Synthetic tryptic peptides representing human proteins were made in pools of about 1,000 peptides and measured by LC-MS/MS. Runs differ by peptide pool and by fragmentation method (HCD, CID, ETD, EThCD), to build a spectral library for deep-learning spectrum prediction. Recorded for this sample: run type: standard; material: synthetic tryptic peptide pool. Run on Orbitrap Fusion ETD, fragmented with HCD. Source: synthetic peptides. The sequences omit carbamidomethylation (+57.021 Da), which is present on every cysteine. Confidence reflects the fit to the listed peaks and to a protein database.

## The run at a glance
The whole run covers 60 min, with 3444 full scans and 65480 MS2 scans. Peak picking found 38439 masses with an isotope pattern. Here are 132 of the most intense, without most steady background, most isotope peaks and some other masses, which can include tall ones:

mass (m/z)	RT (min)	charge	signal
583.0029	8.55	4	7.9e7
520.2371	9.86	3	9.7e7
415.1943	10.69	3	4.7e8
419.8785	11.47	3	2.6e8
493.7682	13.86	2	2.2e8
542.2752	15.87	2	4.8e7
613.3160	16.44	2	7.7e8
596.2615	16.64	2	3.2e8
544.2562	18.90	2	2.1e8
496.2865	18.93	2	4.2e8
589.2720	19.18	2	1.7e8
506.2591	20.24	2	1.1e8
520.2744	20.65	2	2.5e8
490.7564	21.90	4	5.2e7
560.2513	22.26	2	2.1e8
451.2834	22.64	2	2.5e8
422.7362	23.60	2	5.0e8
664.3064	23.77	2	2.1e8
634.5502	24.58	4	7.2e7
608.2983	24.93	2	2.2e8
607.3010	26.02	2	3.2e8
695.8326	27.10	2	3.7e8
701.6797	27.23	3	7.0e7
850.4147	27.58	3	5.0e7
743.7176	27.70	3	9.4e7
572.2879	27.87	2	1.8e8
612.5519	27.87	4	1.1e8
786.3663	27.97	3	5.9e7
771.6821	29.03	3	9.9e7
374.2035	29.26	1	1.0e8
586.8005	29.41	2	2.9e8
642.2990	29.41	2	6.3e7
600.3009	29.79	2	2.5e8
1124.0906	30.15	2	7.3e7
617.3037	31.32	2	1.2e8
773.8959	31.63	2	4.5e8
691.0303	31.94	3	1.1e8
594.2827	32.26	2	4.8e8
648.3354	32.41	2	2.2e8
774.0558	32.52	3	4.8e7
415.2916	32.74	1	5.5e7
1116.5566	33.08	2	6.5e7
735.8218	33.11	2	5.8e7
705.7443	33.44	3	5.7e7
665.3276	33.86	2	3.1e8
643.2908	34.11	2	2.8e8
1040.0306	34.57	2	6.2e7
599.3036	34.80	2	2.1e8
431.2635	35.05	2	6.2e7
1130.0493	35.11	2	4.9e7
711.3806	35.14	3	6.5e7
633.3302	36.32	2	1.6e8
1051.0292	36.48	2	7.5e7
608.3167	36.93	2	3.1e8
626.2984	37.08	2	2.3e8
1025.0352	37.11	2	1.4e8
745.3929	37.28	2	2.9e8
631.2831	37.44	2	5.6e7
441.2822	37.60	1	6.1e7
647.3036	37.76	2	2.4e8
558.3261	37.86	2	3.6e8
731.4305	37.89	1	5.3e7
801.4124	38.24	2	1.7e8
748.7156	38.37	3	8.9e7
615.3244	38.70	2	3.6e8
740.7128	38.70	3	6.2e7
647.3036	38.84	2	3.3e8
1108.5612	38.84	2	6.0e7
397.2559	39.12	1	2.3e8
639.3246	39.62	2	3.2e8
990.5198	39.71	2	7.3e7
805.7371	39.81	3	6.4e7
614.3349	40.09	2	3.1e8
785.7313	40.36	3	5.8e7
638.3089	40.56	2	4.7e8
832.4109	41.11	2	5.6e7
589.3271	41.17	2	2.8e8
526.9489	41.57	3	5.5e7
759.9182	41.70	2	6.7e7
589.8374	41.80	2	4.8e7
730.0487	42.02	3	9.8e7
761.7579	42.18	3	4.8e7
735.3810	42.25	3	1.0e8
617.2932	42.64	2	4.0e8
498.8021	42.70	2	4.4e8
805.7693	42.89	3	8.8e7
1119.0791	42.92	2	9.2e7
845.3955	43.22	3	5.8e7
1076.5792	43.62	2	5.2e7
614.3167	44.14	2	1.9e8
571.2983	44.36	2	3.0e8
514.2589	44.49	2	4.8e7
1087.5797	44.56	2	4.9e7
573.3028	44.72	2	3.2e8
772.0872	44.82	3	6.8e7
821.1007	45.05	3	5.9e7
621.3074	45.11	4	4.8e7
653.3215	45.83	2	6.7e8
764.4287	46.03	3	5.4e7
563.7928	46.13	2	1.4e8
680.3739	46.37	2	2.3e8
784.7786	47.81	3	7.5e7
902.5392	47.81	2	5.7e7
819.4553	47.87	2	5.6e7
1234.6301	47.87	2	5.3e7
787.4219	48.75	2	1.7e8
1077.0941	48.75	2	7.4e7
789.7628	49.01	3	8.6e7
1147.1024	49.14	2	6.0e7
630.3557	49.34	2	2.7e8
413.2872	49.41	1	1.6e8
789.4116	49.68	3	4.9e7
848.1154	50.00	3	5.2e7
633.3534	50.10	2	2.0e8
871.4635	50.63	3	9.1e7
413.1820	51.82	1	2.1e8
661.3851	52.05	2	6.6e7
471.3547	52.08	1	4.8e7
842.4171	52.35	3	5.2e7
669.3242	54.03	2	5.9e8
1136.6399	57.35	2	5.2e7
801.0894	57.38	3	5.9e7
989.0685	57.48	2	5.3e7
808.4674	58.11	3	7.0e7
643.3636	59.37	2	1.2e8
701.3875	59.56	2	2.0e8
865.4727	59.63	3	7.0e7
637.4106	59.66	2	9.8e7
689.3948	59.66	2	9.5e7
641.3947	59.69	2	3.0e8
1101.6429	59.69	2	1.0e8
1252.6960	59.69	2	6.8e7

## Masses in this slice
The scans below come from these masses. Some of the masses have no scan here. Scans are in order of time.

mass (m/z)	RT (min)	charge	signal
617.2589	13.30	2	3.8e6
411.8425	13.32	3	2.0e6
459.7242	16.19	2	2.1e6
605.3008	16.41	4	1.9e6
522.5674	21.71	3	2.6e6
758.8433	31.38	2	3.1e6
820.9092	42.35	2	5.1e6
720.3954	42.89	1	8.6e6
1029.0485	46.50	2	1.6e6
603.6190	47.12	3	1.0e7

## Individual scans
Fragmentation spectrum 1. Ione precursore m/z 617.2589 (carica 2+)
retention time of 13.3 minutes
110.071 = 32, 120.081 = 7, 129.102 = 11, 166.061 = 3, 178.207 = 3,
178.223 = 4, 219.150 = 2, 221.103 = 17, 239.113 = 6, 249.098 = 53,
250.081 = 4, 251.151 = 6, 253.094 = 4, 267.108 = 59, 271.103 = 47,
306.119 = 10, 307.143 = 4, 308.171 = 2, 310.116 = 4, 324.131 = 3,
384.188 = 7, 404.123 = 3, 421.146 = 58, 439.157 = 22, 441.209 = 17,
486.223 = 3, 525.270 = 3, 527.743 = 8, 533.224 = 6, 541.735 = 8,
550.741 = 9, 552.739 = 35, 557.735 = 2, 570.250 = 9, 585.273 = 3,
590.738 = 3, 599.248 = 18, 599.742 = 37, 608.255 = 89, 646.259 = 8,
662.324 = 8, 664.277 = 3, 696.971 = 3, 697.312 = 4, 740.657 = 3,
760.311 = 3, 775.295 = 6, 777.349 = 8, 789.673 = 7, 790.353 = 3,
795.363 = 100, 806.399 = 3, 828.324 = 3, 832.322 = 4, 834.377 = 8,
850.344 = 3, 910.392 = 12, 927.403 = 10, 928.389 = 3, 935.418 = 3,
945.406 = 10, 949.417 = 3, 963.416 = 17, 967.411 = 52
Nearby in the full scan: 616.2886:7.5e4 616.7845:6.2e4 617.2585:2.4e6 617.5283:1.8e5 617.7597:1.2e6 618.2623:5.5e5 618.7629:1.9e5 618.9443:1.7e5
Fragment matches: 271.103 [y2] | 384.188 [y3] | 441.209 [y4] | 570.250 [y5] | 795.363 [y7] | 910.392 [y8] | 967.411 [y9] | 552.739 [y10(2+)] | 267.108 [b2] | 324.131 [b3] | 439.157 [b4] | 963.416 [b9] | 550.741 [b10(2+)] | 253.094 [y2-H2O] | 777.349 [y7-H2O] | 249.098 [b2-H2O] | 306.119 [b3-H2O] | 421.146 [b4-H2O] | 646.259 [b6-H2O] | 775.295 [b7-H2O] | 832.322 [b8-H2O] | 945.406 [b9-H2O] | 541.735 [b10-H2O(2+)] | 239.113 [a2] | 935.418 [a9] | 608.255 [p-H2O(2+)] | 251.151 [internal LH] | 308.171 [internal GLH] | 310.116 [internal HGD] | 525.270 [internal PQEGL] | 662.324 [internal PQEGLH] | 110.071 [imm H]
Top candidate: EHGDPQEGLHD, firm

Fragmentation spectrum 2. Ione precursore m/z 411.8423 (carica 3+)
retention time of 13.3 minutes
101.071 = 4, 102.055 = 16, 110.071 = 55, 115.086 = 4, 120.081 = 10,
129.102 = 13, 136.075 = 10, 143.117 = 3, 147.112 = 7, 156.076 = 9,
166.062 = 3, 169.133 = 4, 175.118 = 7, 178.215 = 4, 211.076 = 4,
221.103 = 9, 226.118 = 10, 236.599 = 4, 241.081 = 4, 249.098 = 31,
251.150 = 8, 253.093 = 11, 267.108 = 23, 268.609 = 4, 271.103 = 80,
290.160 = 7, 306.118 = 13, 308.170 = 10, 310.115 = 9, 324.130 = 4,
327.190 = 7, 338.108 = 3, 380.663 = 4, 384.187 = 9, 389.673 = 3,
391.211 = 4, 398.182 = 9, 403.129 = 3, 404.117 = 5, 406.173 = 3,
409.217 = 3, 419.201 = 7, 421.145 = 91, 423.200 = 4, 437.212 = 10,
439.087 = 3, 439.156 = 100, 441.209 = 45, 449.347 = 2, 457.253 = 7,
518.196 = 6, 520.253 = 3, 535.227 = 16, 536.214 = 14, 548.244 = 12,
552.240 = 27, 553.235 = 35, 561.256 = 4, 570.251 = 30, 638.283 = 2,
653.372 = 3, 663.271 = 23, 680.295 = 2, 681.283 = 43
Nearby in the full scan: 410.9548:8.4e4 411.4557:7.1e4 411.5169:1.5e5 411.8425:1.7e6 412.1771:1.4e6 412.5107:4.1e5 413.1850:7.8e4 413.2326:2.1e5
Same neutral mass as scan 1, at another charge and at about the same time. Recurring here: scan 1's b2, b3, b4, y2, y3, y4 and y5.
Fragment matches: 271.103 [y2] | 384.187 [y3] | 441.209 [y4] | 570.251 [y5] | 398.182 [y7(2+)] | 267.108 [b2] | 324.130 [b3] | 439.156 [b4] | 536.214 [b5] | 268.609 [b5(2+)] | 253.093 [y2-H2O] | 423.200 [y4-H2O] | 552.240 [y5-H2O] | 680.295 [y6-H2O] | 681.283 [y6-NH3] | 389.673 [y7-NH3(2+)] | 249.098 [b2-H2O] | 306.118 [b3-H2O] | 421.145 [b4-H2O] | 211.076 [b4-H2O(2+)] | 518.196 [b5-H2O] | 102.055 [a1] | 226.118 [internal PQ] | 251.150 [internal LH] | 308.170 [internal GLH] | 310.115 [internal HGD] | 437.212 [internal EGLH] | 101.071 [imm Q] | 110.071 [imm H]
Top candidate: EHGDPQEGLHD, firm

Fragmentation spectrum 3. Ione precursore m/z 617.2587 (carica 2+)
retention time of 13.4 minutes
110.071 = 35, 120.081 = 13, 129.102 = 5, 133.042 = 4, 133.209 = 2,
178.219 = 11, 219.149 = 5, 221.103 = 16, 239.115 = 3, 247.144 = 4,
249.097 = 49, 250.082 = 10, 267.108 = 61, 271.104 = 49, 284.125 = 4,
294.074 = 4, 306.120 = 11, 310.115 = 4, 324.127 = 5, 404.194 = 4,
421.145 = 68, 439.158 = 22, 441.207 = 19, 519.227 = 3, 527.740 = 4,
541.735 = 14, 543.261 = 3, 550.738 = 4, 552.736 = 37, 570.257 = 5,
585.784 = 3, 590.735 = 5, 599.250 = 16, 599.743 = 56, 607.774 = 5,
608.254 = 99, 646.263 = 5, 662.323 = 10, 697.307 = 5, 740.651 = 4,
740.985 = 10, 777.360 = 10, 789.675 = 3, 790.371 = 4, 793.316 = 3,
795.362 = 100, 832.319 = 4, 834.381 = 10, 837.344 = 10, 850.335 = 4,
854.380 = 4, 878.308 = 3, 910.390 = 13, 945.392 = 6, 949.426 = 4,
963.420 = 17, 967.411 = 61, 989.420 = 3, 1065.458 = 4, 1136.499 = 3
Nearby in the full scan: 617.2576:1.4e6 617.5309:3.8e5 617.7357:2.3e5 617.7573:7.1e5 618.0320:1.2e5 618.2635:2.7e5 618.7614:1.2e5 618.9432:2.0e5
Same precursor as scan 1 and at about the same time. Recurring here: that scan's b10(2+), y2, y4, y5, y7, y8, y9 and y10(2+).
Fragment matches: 271.104 [y2] | 441.207 [y4] | 570.257 [y5] | 795.362 [y7] | 910.390 [y8] | 967.411 [y9] | 552.736 [y10(2+)] | 267.108 [b2] | 324.127 [b3] | 439.158 [b4] | 793.316 [b7] | 850.335 [b8] | 963.420 [b9] | 550.738 [b10(2+)] | 777.360 [y7-H2O] | 249.097 [b2-H2O] | 306.120 [b3-H2O] | 421.145 [b4-H2O] | 646.263 [b6-H2O] | 832.319 [b8-H2O] | 945.392 [b9-H2O] | 541.735 [b10-H2O(2+)] | 239.115 [a2] | 608.254 [p-H2O(2+)] | 310.115 [internal HGD] | 662.323 [internal PQEGLH] | 110.071 [imm H]
Top candidate: EHGDPQEGLHD, firm

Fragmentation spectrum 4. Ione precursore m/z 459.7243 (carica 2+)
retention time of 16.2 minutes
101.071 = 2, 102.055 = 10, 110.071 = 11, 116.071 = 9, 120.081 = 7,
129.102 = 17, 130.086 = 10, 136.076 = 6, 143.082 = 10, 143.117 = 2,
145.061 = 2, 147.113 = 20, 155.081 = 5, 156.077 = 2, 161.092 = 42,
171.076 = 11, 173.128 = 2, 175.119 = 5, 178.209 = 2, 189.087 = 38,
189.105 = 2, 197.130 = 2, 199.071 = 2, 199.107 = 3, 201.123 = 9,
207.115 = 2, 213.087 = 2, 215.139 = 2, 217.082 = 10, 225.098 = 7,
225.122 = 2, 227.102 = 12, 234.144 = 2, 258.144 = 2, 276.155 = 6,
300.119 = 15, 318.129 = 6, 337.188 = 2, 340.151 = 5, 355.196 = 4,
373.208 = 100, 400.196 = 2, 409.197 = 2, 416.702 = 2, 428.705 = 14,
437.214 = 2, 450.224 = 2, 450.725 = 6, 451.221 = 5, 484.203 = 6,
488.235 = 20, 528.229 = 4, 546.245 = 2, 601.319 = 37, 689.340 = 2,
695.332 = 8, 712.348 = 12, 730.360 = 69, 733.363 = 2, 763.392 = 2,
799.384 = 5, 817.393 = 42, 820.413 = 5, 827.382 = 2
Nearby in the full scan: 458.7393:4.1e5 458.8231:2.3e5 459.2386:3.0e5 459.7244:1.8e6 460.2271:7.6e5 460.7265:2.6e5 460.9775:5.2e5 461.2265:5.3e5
Fragment matches: 147.113 [y1] | 276.155 [y2] | 373.208 [y3] | 488.235 [y4] | 601.319 [y5] | 730.360 [y6] | 817.393 [y7] | 409.197 [y7(2+)] | 189.087 [b2] | 318.129 [b3] | 546.245 [b5] | 129.102 [y1-H2O] | 130.086 [y1-NH3] | 258.144 [y2-H2O] | 355.196 [y3-H2O] | 712.348 [y6-H2O] | 799.384 [y7-H2O] | 400.196 [y7-H2O(2+)] | 171.076 [b2-H2O] | 300.119 [b3-H2O] | 528.229 [b5-H2O] | 161.092 [a2] | 199.071 [internal SE-H2O] | 199.107 [internal PE-CO] | 213.087 [internal DP] | 217.082 [internal SE] | 227.102 [internal PE] | 102.055 [imm E]
Top candidate: TSELDPEK, firm

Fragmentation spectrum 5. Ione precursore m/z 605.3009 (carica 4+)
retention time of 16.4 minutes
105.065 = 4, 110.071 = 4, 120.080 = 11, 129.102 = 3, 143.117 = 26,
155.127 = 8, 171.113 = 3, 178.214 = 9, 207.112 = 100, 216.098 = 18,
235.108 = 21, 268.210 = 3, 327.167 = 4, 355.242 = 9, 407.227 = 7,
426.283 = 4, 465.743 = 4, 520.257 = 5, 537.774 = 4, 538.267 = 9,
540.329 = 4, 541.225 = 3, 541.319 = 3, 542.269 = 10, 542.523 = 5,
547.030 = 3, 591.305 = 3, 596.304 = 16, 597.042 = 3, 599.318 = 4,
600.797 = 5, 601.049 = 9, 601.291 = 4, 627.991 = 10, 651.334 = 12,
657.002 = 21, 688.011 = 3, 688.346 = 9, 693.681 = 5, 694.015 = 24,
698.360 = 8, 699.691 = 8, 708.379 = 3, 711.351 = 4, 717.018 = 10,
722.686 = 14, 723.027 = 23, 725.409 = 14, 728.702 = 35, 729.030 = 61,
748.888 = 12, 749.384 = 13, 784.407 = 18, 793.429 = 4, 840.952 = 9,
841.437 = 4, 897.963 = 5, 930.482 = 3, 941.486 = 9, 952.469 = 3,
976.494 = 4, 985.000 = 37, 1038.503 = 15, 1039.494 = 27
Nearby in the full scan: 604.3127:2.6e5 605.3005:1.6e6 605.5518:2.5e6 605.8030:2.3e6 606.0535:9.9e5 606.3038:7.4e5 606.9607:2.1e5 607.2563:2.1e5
Fragment matches: 407.227 [y3] | 793.429 [y7] | 930.482 [y8] | 465.743 [y8(2+)] | 698.360 [y12(2+)] | 748.888 [y13(2+)] | 784.407 [y14(2+)] | 840.952 [y15(2+)] | 897.963 [y16(2+)] | 941.486 [y17(2+)] | 627.991 [y17(3+)] | 985.000 [y18(2+)] | 657.002 [y18(3+)] | 699.691 [y19(3+)] | 728.702 [y20(3+)] | 235.108 [b2] | 129.102 [y1-H2O] | 976.494 [y18-NH3(2+)] | 207.112 [a2] | 600.797 [p-H2O(4+)] | 601.049 [p-NH3(4+)] | 216.098 [internal SQ] | 110.071 [imm H] | 120.080 [imm F] | 601.291 [p-NH3(4+) isotope] | 729.030 [y20(3+) isotope] | 749.384 [y13(2+) isotope]
Top candidate: SFSQSSNLATHQTVHSGNKPYK, firm

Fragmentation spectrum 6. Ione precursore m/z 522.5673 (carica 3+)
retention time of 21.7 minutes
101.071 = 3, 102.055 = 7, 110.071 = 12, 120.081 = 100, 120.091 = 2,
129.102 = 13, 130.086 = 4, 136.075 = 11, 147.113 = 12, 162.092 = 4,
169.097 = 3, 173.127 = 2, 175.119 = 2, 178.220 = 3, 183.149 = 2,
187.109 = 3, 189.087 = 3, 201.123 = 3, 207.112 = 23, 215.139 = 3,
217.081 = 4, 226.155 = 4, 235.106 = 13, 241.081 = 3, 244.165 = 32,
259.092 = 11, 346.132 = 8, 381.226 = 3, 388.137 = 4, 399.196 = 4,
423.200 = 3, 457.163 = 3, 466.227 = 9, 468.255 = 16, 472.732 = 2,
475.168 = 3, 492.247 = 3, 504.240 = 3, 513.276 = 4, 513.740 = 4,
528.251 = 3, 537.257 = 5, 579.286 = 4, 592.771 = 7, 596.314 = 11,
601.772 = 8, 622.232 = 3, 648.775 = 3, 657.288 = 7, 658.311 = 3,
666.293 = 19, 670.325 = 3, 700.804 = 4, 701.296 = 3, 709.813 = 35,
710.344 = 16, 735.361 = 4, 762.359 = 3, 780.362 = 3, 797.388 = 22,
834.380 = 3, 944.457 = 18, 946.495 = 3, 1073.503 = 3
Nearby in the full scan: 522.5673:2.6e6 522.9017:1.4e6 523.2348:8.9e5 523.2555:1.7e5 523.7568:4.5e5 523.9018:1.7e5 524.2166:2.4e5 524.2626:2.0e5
Fragment matches: 147.113 [y1] | 244.165 [y2] | 381.226 [y3] | 468.255 [y4] | 596.314 [y5] | 710.344 [y6] | 797.388 [y7] | 399.196 [y7(2+)] | 944.457 [y8] | 472.732 [y8(2+)] | 1073.503 [y9] | 537.257 [y9(2+)] | 601.772 [y10(2+)] | 666.293 [y11(2+)] | 709.813 [y12(2+)] | 235.106 [b2] | 622.232 [b5] | 129.102 [y1-H2O] | 130.086 [y1-NH3] | 226.155 [y2-H2O] | 579.286 [y5-NH3] | 780.362 [y7-NH3] | 528.251 [y9-H2O(2+)] | 592.771 [y10-H2O(2+)] | 657.288 [y11-H2O(2+)] | 700.804 [y12-H2O(2+)] | 346.132 [b3-H2O] | 701.296 [b12-H2O(2+)] | 207.112 [a2] | 189.087 [internal SE-CO] | 217.081 [internal SE] | 241.081 [internal EE-H2O] | 259.092 [internal EE] | 388.137 [internal EEE] | 475.168 [internal SEEE] | 101.071 [imm Q] | 102.055 [imm E] | 110.071 [imm H] | 120.081 [imm F]
Top candidate: FSEEEFSNQSHPK, firm

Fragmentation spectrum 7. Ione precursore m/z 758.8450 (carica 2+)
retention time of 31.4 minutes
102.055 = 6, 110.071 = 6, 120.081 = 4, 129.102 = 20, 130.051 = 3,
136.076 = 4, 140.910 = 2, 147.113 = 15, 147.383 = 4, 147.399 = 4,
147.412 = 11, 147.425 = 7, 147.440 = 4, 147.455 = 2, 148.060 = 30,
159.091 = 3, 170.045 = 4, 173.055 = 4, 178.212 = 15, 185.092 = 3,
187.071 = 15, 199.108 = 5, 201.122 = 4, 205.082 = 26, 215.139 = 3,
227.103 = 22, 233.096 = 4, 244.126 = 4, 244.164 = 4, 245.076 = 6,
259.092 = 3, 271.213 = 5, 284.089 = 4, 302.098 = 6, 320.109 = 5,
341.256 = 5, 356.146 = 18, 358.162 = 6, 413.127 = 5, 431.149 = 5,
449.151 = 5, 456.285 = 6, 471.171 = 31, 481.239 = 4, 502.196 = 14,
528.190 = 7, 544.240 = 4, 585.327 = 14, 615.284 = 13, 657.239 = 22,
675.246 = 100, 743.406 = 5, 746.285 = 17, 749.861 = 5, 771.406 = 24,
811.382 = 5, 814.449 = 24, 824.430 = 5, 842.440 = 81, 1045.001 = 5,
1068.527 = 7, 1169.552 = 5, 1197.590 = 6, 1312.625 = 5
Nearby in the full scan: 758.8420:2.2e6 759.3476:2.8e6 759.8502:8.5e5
Fragment matches: 148.060 [y1] | 205.082 [y2] | 320.109 [y3] | 449.151 [y4] | 675.246 [y6] | 746.285 [y7] | 341.256 [b3] | 456.285 [b4] | 585.327 [b5] | 771.406 [b6] | 842.440 [b7] | 1068.527 [b9] | 1197.590 [b10] | 1312.625 [b11] | 130.051 [y1-H2O] | 187.071 [y2-H2O] | 302.098 [y3-H2O] | 431.149 [y4-H2O] | 657.239 [y6-H2O] | 824.430 [b7-H2O] | 743.406 [a6] | 814.449 [a7] | 173.055 [internal DG] | 199.108 [internal PE-CO] | 227.103 [internal PE] | 245.076 [internal DE] | 259.092 [internal EE] | 356.146 [internal PEE] | 358.162 [internal IDE] | 471.171 [internal PEED] | 502.196 [internal DEWA] | 528.190 [internal PEEDG] | 544.240 [internal IDEW] | 102.055 [imm E] | 159.091 [imm W]
Top candidate: KVIDEWAPEEDGE, firm

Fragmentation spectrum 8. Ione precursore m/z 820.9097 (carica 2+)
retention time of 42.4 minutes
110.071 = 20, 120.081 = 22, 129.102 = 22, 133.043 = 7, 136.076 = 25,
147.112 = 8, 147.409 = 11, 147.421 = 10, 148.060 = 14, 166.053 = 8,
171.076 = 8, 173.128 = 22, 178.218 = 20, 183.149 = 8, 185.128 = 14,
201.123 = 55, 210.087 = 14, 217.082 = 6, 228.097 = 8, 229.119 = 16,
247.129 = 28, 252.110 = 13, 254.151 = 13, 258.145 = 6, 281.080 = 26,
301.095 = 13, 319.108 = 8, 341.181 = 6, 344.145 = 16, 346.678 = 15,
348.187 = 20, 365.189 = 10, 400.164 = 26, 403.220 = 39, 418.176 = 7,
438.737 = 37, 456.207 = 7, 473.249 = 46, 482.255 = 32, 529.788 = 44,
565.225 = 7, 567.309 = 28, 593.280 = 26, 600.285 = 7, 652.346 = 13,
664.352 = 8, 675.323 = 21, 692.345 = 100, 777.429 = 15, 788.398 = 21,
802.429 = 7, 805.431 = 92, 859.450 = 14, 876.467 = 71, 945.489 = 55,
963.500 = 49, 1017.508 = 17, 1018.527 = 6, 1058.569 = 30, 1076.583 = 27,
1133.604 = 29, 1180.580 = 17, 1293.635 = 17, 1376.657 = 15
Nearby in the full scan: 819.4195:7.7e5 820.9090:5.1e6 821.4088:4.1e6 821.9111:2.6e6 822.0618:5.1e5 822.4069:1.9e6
Fragment matches: 148.060 [y1] | 247.129 [y2] | 565.225 [y5] | 252.110 [b2] | 365.189 [b3] | 593.280 [b5] | 692.345 [b6] | 805.431 [b7] | 403.220 [b7(2+)] | 876.467 [b8] | 438.737 [b8(2+)] | 963.500 [b9] | 482.255 [b9(2+)] | 1076.583 [b10] | 1133.604 [b11] | 567.309 [b11(2+)] | 1293.635 [b12] | 229.119 [y2-H2O] | 675.323 [b6-NH3] | 788.398 [b7-NH3] | 859.450 [b8-NH3] | 945.489 [b9-H2O] | 473.249 [b9-H2O(2+)] | 1058.569 [b10-H2O] | 529.788 [b10-H2O(2+)] | 664.352 [a6] | 777.429 [a7] | 173.128 [internal SL-CO] | 185.128 [internal IA] | 201.123 [internal SL] | 258.145 [internal SLG] | 301.095 [internal GCT-H2O] | 319.108 [internal GCT] | 418.176 [internal SLGC] | 110.071 [imm H] | 133.043 [imm C(cam)]
Top candidate: HNLNNVIASLGCTVE, firm

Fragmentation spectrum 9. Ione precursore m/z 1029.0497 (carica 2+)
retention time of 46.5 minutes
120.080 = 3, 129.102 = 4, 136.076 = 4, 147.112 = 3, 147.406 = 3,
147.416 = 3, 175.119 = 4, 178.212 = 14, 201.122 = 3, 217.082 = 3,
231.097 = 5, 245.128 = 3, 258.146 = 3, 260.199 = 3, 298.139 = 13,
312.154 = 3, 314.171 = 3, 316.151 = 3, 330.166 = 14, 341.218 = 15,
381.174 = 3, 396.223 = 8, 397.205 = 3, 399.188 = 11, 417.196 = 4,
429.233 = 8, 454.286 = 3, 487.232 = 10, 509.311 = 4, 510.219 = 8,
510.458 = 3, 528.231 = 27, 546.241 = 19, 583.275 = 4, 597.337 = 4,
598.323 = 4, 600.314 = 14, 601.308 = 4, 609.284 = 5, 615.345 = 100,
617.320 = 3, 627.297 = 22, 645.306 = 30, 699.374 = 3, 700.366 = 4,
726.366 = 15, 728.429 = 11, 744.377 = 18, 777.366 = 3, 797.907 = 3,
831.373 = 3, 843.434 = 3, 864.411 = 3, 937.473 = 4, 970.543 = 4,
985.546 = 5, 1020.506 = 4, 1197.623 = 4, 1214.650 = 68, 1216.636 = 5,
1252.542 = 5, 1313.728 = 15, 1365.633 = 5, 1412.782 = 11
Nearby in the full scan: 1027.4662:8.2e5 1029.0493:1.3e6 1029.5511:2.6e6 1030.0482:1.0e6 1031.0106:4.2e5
Fragment matches: 147.112 [y1] | 260.199 [y2] | 615.345 [y6] | 728.429 [y7] | 970.543 [y9] | 1214.650 [y11] | 1313.728 [y12] | 1412.782 [y13] | 217.082 [b2] | 316.151 [b3] | 417.196 [b4] | 546.241 [b5] | 645.306 [b6] | 744.377 [b7] | 843.434 [b8] | 129.102 [y1-H2O] | 597.337 [y6-H2O] | 598.323 [y6-NH3] | 1197.623 [y11-NH3] | 298.139 [b3-H2O] | 399.188 [b4-H2O] | 528.231 [b5-H2O] | 627.297 [b6-H2O] | 726.366 [b7-H2O] | 617.320 [a6] | 201.122 [internal TV] | 231.097 [internal TE] | 245.128 [internal PF] | 312.154 [internal VTE-H2O] | 330.166 [internal VTE] | 396.223 [internal QIPG] | 429.233 [internal VTEV] | 487.232 [internal PFNQ] | 600.314 [internal PFNQI] | 120.080 [imm F] | 601.308 [internal PFNQI isotope]
Top candidate: DTVTEVVVPFNQIPGNSLK, firm

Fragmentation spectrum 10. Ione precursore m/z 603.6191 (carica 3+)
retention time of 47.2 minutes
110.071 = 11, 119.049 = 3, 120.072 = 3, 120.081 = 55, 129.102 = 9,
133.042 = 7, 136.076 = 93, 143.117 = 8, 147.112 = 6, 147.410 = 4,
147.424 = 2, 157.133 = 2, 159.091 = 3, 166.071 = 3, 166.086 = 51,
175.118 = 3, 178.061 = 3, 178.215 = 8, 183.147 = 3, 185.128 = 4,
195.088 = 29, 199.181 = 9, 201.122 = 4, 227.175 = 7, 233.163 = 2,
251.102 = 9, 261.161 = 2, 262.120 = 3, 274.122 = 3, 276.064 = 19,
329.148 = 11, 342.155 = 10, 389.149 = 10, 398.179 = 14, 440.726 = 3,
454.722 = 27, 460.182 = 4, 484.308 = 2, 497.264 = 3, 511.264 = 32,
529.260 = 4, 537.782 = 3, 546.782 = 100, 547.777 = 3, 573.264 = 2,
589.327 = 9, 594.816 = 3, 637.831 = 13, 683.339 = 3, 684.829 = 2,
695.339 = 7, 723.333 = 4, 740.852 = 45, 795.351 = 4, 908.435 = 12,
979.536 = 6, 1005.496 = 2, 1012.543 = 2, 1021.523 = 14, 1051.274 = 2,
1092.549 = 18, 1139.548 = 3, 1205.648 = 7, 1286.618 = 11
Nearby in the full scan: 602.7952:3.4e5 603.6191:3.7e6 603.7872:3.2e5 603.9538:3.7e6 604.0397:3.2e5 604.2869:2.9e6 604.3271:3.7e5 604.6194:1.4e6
Fragment matches: 166.086 [y1] | 329.148 [y2] | 195.088 [b2] | 342.155 [b3] | 795.351 [b7] | 398.179 [b7(2+)] | 908.435 [b8] | 454.722 [b8(2+)] | 1021.523 [b9] | 511.264 [b9(2+)] | 1092.549 [b10] | 546.782 [b10(2+)] | 1205.648 [b11] | 683.339 [b12(2+)] | 740.852 [b13(2+)] | 537.782 [b10-H2O(2+)] | 594.816 [b11-NH3(2+)] | 157.133 [internal LA-CO] | 185.128 [internal LA] | 199.181 [internal LL-CO] | 227.175 [internal LL] | 262.120 [internal FN] | 274.122 [internal LC] | 276.064 [internal CD] | 389.149 [internal LCD] | 460.182 [internal ALCD] | 110.071 [imm H] | 120.081 [imm F] | 133.042 [imm C(cam)] | 136.076 [imm Y]
Top candidate: GHFNTTHLLALCDYF, firm

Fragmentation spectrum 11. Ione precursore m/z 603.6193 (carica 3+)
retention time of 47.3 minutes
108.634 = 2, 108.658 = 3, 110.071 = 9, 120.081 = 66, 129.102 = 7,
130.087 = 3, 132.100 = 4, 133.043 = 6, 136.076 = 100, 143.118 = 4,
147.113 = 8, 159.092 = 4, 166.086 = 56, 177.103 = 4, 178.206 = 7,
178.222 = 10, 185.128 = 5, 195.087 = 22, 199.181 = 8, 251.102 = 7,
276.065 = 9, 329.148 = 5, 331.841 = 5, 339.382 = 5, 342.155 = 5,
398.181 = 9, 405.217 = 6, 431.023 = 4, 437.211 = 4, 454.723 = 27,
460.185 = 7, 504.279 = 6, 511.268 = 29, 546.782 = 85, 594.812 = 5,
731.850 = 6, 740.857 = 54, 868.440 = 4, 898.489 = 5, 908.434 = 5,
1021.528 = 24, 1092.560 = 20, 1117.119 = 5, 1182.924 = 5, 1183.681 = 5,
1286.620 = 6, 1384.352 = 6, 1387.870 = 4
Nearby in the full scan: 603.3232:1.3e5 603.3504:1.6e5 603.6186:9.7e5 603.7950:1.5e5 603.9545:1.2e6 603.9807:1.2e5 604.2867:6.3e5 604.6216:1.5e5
The same precursor as scan 10 and at about the same time. The peaks in common include scan 10's b8(2+), b9, b9(2+), b10, b10(2+), b13(2+), y1 and y2.
Fragment matches: 166.086 [y1] | 329.148 [y2] | 195.087 [b2] | 342.155 [b3] | 398.181 [b7(2+)] | 908.434 [b8] | 454.723 [b8(2+)] | 1021.528 [b9] | 511.268 [b9(2+)] | 1092.560 [b10] | 546.782 [b10(2+)] | 740.857 [b13(2+)] | 594.812 [b11-NH3(2+)] | 731.850 [b13-H2O(2+)] | 185.128 [internal LA] | 276.065 [internal CD] | 460.185 [internal ALCD] | 110.071 [imm H] | 120.081 [imm F] | 133.043 [imm C(cam)] | 136.076 [imm Y]
Top candidate: GHFNTTHLLALCDYF, firm

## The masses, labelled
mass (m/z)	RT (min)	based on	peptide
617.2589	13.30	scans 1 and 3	EHGDPQEGLHD
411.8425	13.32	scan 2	EHGDPQEGLHD
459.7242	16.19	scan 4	TSELDPEK
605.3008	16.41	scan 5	SFSQSSNLATHQTVHSGNKPYK
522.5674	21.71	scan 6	FSEEEFSNQSHPK
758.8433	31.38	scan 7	KVIDEWAPEEDGE
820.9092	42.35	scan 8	HNLNNVIASLGCTVE
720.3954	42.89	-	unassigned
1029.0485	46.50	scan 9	DTVTEVVVPFNQIPGNSLK
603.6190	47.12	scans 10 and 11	GHFNTTHLLALCDYF